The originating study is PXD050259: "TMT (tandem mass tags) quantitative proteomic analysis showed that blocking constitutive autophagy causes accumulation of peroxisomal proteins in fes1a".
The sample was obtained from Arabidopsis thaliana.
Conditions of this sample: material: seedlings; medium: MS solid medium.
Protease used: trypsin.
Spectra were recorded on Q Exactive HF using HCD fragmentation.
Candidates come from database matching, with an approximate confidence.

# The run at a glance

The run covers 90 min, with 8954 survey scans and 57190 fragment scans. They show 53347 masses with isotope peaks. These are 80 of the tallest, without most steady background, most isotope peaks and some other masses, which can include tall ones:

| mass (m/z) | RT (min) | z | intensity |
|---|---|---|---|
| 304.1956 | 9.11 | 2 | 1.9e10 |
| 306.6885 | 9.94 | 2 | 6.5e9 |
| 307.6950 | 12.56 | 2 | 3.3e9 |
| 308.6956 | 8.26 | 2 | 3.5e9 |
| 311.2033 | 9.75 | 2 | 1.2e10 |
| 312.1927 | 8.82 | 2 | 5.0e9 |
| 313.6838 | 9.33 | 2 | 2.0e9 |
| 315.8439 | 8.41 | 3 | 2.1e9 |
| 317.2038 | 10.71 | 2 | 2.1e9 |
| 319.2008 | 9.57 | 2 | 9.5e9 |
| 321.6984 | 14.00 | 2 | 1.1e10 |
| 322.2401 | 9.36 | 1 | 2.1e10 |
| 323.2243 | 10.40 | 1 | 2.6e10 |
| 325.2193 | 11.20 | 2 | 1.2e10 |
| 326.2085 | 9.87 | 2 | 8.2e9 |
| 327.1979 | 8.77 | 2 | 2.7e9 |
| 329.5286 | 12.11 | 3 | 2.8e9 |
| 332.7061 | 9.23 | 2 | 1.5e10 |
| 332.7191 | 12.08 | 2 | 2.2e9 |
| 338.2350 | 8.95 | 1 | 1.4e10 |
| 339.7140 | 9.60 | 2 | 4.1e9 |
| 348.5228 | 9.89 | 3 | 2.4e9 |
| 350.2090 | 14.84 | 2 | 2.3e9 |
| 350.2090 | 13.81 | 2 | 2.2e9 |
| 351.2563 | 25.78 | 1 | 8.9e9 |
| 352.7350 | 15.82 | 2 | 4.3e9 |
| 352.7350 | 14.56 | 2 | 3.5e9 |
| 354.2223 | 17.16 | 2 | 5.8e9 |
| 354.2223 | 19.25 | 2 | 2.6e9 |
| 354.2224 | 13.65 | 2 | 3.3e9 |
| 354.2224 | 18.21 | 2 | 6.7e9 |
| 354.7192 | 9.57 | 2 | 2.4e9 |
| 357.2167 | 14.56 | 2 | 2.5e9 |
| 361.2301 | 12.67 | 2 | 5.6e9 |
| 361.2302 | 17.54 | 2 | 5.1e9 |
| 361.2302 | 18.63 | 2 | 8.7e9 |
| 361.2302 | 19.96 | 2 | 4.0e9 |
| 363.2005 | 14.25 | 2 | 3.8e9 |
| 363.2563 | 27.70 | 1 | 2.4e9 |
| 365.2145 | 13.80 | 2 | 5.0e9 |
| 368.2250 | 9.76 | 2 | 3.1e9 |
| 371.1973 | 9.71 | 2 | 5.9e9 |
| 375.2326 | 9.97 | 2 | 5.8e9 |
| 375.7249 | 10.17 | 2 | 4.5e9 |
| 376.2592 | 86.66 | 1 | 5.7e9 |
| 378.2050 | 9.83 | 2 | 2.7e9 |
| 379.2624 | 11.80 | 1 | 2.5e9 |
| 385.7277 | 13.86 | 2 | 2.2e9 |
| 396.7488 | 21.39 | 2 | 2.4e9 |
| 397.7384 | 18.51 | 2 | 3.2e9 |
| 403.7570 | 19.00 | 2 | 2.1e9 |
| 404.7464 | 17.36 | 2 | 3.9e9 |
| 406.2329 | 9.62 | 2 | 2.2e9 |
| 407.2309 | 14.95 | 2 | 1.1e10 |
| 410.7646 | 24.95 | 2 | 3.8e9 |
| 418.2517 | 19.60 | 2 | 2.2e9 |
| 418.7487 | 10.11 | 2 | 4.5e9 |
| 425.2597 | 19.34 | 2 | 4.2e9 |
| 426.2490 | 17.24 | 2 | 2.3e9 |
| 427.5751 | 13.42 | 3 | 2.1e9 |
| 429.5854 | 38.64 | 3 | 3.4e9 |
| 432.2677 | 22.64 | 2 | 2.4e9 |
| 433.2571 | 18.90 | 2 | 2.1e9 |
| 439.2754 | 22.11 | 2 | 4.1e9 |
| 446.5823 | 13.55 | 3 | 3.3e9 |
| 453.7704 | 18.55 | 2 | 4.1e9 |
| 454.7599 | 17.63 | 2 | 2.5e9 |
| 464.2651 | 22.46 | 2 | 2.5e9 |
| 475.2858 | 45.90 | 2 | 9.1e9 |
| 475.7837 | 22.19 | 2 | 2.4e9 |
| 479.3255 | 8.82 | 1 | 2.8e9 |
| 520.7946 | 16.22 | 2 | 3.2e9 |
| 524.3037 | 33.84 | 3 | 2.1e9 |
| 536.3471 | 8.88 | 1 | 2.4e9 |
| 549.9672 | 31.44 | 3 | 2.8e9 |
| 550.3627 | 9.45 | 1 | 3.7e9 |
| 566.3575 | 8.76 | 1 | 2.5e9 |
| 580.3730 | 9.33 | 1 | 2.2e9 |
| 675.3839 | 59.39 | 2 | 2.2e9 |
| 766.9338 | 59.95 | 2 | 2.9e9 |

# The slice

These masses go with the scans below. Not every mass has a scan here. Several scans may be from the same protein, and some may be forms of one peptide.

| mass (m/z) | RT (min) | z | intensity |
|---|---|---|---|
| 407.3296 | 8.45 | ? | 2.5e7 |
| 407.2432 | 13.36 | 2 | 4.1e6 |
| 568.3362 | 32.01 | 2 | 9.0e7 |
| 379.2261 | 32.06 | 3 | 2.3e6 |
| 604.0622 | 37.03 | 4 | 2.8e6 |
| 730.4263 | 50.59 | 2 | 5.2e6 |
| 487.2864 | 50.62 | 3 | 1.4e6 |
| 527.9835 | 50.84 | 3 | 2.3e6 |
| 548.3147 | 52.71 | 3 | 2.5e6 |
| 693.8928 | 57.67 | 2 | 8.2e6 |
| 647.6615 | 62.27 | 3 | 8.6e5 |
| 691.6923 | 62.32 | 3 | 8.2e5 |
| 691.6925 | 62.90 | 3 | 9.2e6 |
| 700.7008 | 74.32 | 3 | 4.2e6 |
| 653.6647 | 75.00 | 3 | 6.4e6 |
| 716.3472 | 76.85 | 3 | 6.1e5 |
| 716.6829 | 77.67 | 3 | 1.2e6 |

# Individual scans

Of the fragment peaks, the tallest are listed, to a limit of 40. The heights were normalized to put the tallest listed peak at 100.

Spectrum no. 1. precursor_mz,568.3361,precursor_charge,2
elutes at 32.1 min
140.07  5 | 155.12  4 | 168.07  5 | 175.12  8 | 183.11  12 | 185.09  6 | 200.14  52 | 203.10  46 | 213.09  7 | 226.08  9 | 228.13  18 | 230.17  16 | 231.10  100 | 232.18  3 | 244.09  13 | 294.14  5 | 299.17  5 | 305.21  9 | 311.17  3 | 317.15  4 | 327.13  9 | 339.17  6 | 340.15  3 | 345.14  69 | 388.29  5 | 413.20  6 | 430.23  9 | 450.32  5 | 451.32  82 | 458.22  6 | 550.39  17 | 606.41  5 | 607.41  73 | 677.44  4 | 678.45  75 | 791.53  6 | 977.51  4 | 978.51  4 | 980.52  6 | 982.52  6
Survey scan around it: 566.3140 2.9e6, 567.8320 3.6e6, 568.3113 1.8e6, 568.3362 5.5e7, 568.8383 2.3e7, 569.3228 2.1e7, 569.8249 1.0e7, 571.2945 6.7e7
Sequences that fit:
- TENIAGVK[TMTpro] (prob. 99%)
Source protein: V-type proton ATPase subunit D (VHA-D, Q9XGM1)
Interpreted peaks:
  200.14 int. NI-CO
  203.10 a2
  213.09 b2-H2O
  226.08 int. EN-H2O
  228.13 int. NI
  231.10 b2
  244.09 int. EN
  299.17 int. NIA
  305.21 tag ion
  317.15 a3
  327.13 b3-H2O
  345.14 b3
  430.23 a4
  451.32 y1
  458.22 b4
  550.39 y2
  607.41 y3
  678.45 y4
  791.53 y5

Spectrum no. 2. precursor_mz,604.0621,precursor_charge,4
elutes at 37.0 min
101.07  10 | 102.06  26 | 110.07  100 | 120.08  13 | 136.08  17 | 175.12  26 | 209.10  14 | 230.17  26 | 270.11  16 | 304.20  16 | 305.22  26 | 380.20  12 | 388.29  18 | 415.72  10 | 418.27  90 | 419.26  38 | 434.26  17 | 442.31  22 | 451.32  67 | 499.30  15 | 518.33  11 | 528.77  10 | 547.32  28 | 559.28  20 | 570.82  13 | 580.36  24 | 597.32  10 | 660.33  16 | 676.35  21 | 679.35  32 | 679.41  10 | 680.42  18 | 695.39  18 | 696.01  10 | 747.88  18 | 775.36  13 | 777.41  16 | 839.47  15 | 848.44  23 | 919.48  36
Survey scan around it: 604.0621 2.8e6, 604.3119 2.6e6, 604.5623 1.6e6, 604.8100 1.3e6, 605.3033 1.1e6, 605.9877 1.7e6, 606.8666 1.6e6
Sequences that fit:
- [TMTpro]-NQETAAHYEDDVREK[TMTpro] (prob. 99%)
Source protein: GTPase Der (AXX17_At3g12040, A0A178VLJ5)
Interpreted peaks:
  101.07 Q immonium
  102.06 E immonium
  110.07 H immonium
  136.08 Y immonium
  209.10 int. AH
  305.22 tag ion
  418.27 y4^2+
  419.26 b1
  451.32 y1
  528.77 b7^2+
  547.32 b2
  580.36 y2
  676.35 b3
  679.35 y8^2+
  747.88 y9^2+
  777.41 b4
  848.44 b5
  919.48 b6

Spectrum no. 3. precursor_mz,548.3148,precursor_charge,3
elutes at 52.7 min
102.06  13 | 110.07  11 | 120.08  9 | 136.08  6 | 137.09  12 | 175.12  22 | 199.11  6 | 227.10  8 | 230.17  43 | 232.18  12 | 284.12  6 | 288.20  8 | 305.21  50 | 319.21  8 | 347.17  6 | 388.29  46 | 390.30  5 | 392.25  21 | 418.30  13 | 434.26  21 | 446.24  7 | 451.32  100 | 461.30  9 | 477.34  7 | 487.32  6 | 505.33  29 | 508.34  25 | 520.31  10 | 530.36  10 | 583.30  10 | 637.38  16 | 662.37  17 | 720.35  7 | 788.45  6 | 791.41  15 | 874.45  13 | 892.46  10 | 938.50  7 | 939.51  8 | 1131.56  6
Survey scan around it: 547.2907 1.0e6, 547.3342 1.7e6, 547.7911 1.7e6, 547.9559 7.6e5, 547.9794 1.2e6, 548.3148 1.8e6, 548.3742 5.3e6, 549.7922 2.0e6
Sequences that fit:
- [TMTpro]-IEDETIEGK[TMTpro] picked at isotope +1 (prob. 99%)
Source protein: GTPase Der (AXX17_At3g12040, A0A178VLJ5)
Interpreted peaks:
  102.06 E immonium
  305.21 tag ion
  390.30 a1
  418.30 b1
  451.32 y1
  508.34 y2
  637.38 y3
  662.37 b3
  791.41 b4
  874.45 b5-H2O
  892.46 b5

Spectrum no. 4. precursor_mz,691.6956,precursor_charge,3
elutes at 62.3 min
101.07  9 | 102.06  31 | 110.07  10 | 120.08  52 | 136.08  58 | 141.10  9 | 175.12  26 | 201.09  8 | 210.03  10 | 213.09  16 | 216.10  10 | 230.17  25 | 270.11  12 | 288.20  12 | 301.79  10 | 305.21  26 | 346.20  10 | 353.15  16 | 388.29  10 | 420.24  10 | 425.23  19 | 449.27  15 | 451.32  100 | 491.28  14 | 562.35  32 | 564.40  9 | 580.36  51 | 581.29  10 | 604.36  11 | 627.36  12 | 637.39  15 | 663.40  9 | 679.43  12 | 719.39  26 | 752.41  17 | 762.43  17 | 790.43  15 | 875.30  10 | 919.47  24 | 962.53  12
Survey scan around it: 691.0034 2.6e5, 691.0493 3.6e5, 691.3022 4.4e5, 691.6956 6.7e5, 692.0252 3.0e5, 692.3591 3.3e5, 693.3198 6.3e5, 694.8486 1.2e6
Sequences that fit:
- [TMTpro]-DAIDAEFTGPDGEK[TMTpro] (prob. 99%)
Source protein: GTPase Der (AXX17_At3g12040, A0A178VLJ5)
Interpreted peaks:
  102.06 E immonium
  120.08 F immonium
  201.09 int. AE
  213.09 int. PD
  270.11 int. GPD
  305.21 tag ion
  420.24 b1
  425.23 y5^2+
  451.32 y1
  491.28 b2
  562.35 y2-H2O
  580.36 y2
  604.36 b3
  637.39 y3
  719.39 b4
  752.41 y4
  762.43 a5
  790.43 b5
  919.47 b6

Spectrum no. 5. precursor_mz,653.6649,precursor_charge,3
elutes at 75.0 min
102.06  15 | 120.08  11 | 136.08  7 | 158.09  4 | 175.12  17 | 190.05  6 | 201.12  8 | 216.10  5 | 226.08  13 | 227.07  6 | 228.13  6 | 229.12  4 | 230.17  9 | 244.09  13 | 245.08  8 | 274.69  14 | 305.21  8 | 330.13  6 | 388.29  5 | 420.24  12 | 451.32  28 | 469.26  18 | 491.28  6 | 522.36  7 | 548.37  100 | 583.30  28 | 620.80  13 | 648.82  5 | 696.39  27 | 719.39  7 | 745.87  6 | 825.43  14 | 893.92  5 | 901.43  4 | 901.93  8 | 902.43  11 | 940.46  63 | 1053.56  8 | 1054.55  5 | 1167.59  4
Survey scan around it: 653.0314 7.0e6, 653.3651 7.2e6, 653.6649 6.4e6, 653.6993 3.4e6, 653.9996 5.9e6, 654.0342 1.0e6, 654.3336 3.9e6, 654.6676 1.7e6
Sequences that fit:
- [TMTpro]-GELDELEREDFFR (prob. 90%)
Source protein: V-type proton ATPase subunit D (VHA-D, Q9XGM1)
Interpreted peaks:
  102.06 E immonium
  120.08 F immonium
  158.09 y1-NH3
  175.12 y1
  305.21 tag ion
  469.26 y3
  491.28 b2
  620.80 y9^2+
  719.39 b4
  745.87 b10^2+
Likely interfering peptide: [TMTpro]-DYLEDINEIPK[TMTpro] (3+), giving y1 451.32, y2 548.37, b2 583.30, b3 696.39, b4 825.43, b5 940.46, b7 1167.59

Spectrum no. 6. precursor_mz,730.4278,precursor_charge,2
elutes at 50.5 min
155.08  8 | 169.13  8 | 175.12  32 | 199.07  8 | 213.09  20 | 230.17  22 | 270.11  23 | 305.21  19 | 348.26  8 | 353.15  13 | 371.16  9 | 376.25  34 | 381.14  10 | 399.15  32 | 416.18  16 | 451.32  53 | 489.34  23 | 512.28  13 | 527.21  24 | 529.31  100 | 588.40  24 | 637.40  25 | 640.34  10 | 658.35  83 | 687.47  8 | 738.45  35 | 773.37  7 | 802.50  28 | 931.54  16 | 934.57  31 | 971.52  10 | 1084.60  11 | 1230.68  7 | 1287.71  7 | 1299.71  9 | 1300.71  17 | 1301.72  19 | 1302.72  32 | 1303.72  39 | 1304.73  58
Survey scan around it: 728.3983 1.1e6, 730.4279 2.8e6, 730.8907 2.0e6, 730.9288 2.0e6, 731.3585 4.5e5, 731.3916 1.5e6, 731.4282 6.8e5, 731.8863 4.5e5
Sequences that fit:
- [TMTpro]-AIVVDEPGVTR (prob. 99%)
Source protein: GTPase Der (AXX17_At3g12040, A0A178VLJ5)
Interpreted peaks:
  155.08 int. PG
  175.12 y1
  305.21 tag ion
  348.26 a1
  376.25 b1
  399.15 int. DEPG
  489.34 b2
  512.28 y5-NH3
  529.31 y5
  588.40 b3
  640.34 y6-H2O
  658.35 y6
  687.47 b4
  773.37 y7
  802.50 b5
  931.54 b6
  971.52 y9
  1084.60 y10

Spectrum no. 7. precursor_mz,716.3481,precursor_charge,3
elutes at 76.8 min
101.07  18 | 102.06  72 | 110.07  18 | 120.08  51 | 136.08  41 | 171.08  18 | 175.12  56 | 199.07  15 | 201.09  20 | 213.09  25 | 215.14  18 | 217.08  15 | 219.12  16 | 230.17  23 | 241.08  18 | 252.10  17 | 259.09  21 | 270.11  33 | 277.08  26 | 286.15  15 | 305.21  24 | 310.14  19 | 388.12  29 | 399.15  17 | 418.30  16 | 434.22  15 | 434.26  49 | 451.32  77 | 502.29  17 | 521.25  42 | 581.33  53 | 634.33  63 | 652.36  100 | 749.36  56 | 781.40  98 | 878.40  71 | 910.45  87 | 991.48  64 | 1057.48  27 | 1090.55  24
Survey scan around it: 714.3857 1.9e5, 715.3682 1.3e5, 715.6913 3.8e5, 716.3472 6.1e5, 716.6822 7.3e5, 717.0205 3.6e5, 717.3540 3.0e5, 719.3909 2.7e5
Sequences that fit:
- [TMTpro]-EFAEEM[Oxidation]VLEDISMQR (prob. 99%)
Source protein: V-type proton ATPase subunit D (VHA-D, Q9XGM1)
Interpreted peaks:
  101.07 Q immonium
  102.06 E immonium
  120.08 F immonium
  175.12 y1
  201.09 int. AE
  241.08 int. EE-H2O
  259.09 int. EE
  277.08 int. EM[Oxidation]
  286.15 y2-NH3
  305.21 tag ion
  434.22 y3
  434.26 b1
  521.25 y4
  581.33 b2
  634.33 y5
  652.36 b3
  749.36 y6
  781.40 b4
  878.40 y7
  910.45 b5
  991.48 y8
  1057.48 b6
  1090.55 y9

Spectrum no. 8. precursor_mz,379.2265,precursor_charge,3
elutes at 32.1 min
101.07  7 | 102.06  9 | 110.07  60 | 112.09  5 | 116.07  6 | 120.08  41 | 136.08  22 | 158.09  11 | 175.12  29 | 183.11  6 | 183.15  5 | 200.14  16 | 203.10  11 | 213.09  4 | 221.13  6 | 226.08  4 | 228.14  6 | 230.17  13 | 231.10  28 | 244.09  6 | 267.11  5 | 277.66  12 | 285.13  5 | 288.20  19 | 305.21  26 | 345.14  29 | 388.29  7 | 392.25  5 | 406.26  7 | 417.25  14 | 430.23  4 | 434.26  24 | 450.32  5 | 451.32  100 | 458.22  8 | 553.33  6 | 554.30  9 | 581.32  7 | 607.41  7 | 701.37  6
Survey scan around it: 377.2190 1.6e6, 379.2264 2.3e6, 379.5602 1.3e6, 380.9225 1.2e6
The same neutral mass as scan 1, at another charge and at about the same time. Recurring here: that scan's b2, b3, b4, y1 and y3.
Sequences that fit:
- TENIAGVK[TMTpro] (prob. 99%)
Source protein: V-type proton ATPase subunit D (VHA-D, Q9XGM1)
Interpreted peaks:
  102.06 E immonium
  203.10 a2
  213.09 b2-H2O
  228.14 int. AGV
  231.10 b2
  305.21 tag ion
  345.14 b3
  430.23 a4
  451.32 y1
  458.22 b4
  607.41 y3

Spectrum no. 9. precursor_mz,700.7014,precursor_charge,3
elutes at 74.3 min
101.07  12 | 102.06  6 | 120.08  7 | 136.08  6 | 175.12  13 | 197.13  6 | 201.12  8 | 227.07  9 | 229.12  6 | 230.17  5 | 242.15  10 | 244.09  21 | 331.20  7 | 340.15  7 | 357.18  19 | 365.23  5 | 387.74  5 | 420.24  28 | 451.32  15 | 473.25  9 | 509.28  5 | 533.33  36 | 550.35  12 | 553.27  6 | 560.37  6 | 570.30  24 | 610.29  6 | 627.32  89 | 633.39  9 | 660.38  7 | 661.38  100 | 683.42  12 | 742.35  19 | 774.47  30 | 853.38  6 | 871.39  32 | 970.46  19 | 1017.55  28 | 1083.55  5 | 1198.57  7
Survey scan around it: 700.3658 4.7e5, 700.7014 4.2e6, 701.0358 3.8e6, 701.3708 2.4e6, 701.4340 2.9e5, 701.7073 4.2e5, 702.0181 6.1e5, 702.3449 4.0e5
Sequences that fit:
- [TMTpro]-DLQLQDLVEDGPPNSR (prob. 99%)
Source protein: Large ribosomal RNA subunit accumulation protein YCED homolog 2, chloroplastic (At3g19800, Q9C5M1)
Interpreted peaks:
  101.07 Q immonium
  102.06 E immonium
  175.12 y1
  201.12 int. DL-CO
  229.12 int. DL
  242.15 int. LQ
  244.09 int. QD
  357.18 int. LQD
  420.24 b1
  473.25 y4
  533.33 b2
  553.27 y5-NH3
  570.30 y5
  610.29 y6-NH3
  627.32 y6
  633.39 a3
  661.38 b3
  742.35 y7
  774.47 b4
  853.38 y8-H2O
  871.39 y8
  970.46 y9
  1017.55 b6
  1083.55 y10
  1198.57 y11

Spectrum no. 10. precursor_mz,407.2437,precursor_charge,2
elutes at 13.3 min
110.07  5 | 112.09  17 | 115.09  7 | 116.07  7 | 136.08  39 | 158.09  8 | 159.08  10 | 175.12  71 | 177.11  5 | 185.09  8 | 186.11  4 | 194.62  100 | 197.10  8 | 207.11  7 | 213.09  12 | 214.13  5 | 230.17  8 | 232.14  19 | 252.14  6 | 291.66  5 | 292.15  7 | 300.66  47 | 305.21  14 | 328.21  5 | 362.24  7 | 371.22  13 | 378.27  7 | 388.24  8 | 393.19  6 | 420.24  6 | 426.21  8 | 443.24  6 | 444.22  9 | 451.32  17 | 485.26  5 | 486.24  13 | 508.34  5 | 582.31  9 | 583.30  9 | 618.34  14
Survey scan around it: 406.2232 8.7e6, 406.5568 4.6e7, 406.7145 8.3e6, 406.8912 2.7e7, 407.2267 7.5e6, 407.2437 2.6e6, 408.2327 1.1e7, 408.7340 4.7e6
Sequences that fit: none found

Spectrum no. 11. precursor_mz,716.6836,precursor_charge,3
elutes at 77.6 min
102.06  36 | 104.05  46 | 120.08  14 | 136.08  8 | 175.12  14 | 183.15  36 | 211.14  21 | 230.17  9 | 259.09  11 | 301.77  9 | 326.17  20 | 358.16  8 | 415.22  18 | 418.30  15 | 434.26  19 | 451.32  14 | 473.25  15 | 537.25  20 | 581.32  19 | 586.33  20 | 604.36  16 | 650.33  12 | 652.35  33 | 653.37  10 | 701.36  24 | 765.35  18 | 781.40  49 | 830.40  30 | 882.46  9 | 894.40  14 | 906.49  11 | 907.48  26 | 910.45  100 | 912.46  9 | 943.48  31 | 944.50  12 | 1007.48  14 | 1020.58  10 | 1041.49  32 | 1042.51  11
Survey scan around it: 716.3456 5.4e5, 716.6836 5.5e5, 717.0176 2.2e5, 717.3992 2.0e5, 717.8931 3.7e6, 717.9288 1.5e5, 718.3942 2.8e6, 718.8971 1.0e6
Sequences that fit:
- [TMTpro]-EFAEEMVLEDISM[Oxidation]QR picked at isotope +1 (prob. 99%)
Source protein: V-type proton ATPase subunit D (VHA-D, Q9XGM1)
Interpreted peaks:
  102.06 E immonium
  104.05 M immonium
  120.08 F immonium
  175.12 y1
  259.09 int. EE
  358.16 int. LED
  434.26 b1
  473.25 y4-CH4SO
  537.25 y4
  581.32 b2
  586.33 y5-CH4SO
  650.33 y5
  652.35 b3
  701.36 y6-CH4SO
  765.35 y6
  781.40 b4
  830.40 y7-CH4SO
  894.40 y7
  910.45 b5
  943.48 y8-CH4SO
  1007.48 y8
  1041.49 b6

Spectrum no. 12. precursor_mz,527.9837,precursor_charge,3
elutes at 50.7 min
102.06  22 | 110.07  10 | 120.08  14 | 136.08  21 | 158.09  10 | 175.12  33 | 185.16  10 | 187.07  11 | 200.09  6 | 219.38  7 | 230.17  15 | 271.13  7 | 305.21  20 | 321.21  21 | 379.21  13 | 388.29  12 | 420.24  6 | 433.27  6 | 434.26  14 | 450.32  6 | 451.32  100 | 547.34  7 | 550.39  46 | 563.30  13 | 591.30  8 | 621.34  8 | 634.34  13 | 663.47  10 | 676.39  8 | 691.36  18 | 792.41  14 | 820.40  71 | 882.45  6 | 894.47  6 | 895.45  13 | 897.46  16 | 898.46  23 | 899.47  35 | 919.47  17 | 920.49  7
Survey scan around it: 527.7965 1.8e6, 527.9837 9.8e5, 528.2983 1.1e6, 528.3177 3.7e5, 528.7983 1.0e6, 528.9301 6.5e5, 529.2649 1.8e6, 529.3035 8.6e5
Sequences that fit:
- [TMTpro]-EEAGEVIVK[TMTpro] (prob. 99%)
Source protein: UDP-glycosyltransferase 74B1 (UGT74B1, O48676)
Interpreted peaks:
  102.06 E immonium
  187.07 int. GE
  305.21 tag ion
  434.26 b1
  451.32 y1
  550.39 y2
  563.30 b2
  634.34 b3
  663.47 y3
  691.36 b4
  792.41 a5
  820.40 b5
  919.47 b6

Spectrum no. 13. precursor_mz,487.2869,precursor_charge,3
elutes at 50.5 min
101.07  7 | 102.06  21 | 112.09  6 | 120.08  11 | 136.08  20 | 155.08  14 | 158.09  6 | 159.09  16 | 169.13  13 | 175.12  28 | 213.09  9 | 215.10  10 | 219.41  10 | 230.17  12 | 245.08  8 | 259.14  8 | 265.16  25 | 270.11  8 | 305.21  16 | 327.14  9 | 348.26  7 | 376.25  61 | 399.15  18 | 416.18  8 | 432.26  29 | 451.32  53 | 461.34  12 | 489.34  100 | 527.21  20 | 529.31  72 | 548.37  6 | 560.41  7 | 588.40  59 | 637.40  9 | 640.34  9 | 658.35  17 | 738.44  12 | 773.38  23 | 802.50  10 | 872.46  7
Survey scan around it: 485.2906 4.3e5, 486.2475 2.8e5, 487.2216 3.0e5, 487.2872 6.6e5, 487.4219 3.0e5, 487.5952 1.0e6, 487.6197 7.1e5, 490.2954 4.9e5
The same neutral mass as scan 6, in a different charge state and at about the same time. Shared peaks include scan 6's b1, b2, b3, b5, y1, y5, y6 and y7.
Sequences that fit:
- [TMTpro]-AIVVDEPGVTR (prob. 99%)
Source protein: GTPase Der (AXX17_At3g12040, A0A178VLJ5)
Interpreted peaks:
  102.06 E immonium
  112.09 R-NH3 immonium
  155.08 int. PG
  158.09 y1-NH3
  175.12 y1
  215.10 int. VD
  245.08 int. DE
  259.14 y2-NH3
  265.16 y5^2+
  305.21 tag ion
  348.26 a1
  376.25 b1
  399.15 int. DEPG
  432.26 y4
  461.34 a2
  489.34 b2
  529.31 y5
  560.41 a3
  588.40 b3
  640.34 y6-H2O
  658.35 y6
  773.38 y7
  802.50 b5
  872.46 y8

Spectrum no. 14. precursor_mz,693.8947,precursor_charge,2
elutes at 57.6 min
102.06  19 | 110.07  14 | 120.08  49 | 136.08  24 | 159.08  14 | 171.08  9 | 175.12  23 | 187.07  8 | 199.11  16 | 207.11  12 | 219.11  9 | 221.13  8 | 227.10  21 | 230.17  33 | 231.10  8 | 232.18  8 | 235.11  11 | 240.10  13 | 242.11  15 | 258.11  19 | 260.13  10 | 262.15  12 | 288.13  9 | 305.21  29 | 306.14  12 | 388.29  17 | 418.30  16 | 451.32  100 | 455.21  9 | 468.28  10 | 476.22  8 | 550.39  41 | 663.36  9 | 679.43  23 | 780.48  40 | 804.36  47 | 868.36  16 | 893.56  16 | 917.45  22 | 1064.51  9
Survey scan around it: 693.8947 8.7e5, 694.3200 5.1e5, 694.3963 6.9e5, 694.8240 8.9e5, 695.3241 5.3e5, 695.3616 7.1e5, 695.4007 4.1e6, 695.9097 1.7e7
Sequences that fit:
- TSSFALTEVK[TMTpro] (prob. 99%)
Source protein: V-type proton ATPase subunit D (VHA-D, Q9XGM1)
Interpreted peaks:
  102.06 E immonium
  120.08 F immonium
  171.08 b2-H2O
  258.11 b3-H2O
  288.13 int. SFA-H2O
  305.21 tag ion
  306.14 int. SFA
  451.32 y1
  476.22 b5-H2O
  550.39 y2
  679.43 y3
  780.48 y4
  893.56 y5

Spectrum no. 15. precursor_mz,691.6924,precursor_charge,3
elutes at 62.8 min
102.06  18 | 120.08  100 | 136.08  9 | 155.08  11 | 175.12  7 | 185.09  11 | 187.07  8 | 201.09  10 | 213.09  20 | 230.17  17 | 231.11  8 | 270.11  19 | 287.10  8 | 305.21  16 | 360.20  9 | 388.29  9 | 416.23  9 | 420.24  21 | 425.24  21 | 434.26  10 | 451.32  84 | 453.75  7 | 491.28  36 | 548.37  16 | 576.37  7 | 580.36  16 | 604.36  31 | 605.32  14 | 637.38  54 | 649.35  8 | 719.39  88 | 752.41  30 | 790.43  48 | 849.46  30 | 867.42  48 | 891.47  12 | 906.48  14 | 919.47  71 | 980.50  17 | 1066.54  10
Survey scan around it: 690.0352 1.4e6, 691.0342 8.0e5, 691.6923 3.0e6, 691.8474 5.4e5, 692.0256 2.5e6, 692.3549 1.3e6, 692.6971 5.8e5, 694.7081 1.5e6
Same precursor as scan 4. Recurring here: scan 4's b4, b5, b6, y1, y2, y3, y4 and y5^2+.
Sequences that fit:
- [TMTpro]-DAIDAEFTGPDGEK[TMTpro] (prob. 99%)
Source protein: GTPase Der (AXX17_At3g12040, A0A178VLJ5)
Interpreted peaks:
  102.06 E immonium
  120.08 F immonium
  155.08 int. GP
  185.09 int. PD-CO
  187.07 int. DA
  201.09 int. AE
  213.09 int. PD
  270.11 int. GPD
  305.21 tag ion
  416.23 y5-H2O^2+
  420.24 b1
  425.24 y5^2+
  451.32 y1
  453.75 y6^2+
  491.28 b2
  576.37 a3
  580.36 y2
  604.36 b3
  637.38 y3
  719.39 b4
  752.41 y4
  790.43 b5
  849.46 y5
  891.47 a6
  906.48 y6
  919.47 b6
  1066.54 b7

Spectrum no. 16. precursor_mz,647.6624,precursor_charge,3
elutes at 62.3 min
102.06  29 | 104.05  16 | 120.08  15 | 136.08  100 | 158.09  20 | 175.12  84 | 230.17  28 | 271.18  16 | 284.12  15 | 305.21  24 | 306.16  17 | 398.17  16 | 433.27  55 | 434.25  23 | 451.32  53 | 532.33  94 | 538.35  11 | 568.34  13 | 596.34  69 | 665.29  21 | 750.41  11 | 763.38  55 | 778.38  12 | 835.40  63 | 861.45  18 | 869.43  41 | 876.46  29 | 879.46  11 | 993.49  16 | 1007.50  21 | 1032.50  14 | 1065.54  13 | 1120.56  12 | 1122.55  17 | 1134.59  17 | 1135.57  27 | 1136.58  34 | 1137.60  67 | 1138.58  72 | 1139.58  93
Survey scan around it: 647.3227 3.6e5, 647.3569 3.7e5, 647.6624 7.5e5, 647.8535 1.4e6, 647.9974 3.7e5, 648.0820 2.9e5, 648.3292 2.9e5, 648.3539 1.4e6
Sequences that fit:
- [TMTpro]-QYPGENIGITEEMR (prob. 99%)
Source protein: Probable inactive heme oxygenase 2, chloroplastic (HO2, O48722)
Interpreted peaks:
  102.06 E immonium
  104.05 M immonium
  136.08 Y immonium
  158.09 y1-NH3
  175.12 y1
  284.12 int. PGE
  305.21 tag ion
  306.16 y2
  398.17 int. PGEN
  433.27 b1
  568.34 a2
  596.34 b2
  665.29 y5
  750.41 b4
  778.38 y6
  835.40 y7
  861.45 b5-H2O
  879.46 b5
  993.49 b6

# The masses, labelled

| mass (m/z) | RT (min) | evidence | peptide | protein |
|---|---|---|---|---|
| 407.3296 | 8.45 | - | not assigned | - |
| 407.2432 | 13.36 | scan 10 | not assigned | - |
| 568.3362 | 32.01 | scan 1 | TENIAGVK[TMTpro] | VHA-D |
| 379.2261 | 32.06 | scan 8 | TENIAGVK[TMTpro] | VHA-D |
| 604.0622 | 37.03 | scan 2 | [TMTpro]-NQETAAHYEDDVREK[TMTpro] | GTPase Der (A0A178VLJ5) |
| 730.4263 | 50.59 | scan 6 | [TMTpro]-AIVVDEPGVTR | GTPase Der (A0A178VLJ5) |
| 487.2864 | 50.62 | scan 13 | [TMTpro]-AIVVDEPGVTR | GTPase Der (A0A178VLJ5) |
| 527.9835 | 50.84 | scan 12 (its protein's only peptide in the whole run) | [TMTpro]-EEAGEVIVK[TMTpro] | UGT74B1 (rests on one peptide) |
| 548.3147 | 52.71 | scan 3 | [TMTpro]-IEDETIEGK[TMTpro] picked at isotope +1 | GTPase Der (A0A178VLJ5) |
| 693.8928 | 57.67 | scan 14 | TSSFALTEVK[TMTpro] | VHA-D |
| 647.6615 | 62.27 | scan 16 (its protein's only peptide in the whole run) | [TMTpro]-QYPGENIGITEEMR | HO2 (rests on one peptide) |
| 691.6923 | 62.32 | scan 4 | [TMTpro]-DAIDAEFTGPDGEK[TMTpro] | GTPase Der (A0A178VLJ5) |
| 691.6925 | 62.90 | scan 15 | [TMTpro]-DAIDAEFTGPDGEK[TMTpro] | GTPase Der (A0A178VLJ5) |
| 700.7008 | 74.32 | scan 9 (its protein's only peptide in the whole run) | [TMTpro]-DLQLQDLVEDGPPNSR | At3g19800 (rests on one peptide) |
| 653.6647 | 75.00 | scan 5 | [TMTpro]-GELDELEREDFFR | VHA-D |
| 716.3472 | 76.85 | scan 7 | [TMTpro]-EFAEEM[Oxidation]VLEDISMQR | VHA-D |
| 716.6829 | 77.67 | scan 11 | [TMTpro]-EFAEEMVLEDISM[Oxidation]QR picked at isotope +1 | VHA-D |

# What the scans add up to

- Scans 1, 5, 7, 8, 11 and 14: 4 peptides of V-type proton ATPase subunit D (VHA-D, Q9XGM1). These scans cover residues 65-74, 100-107, 191-203 and 224-238 of its 261 residues.
- Scans 2, 3, 4, 6, 13 and 15: 4 peptides of GTPase Der (AXX17_At3g12040, A0A178VLJ5). These scans cover residues 129-137, 184-194, 417-430 and 512-526 of its 675 residues.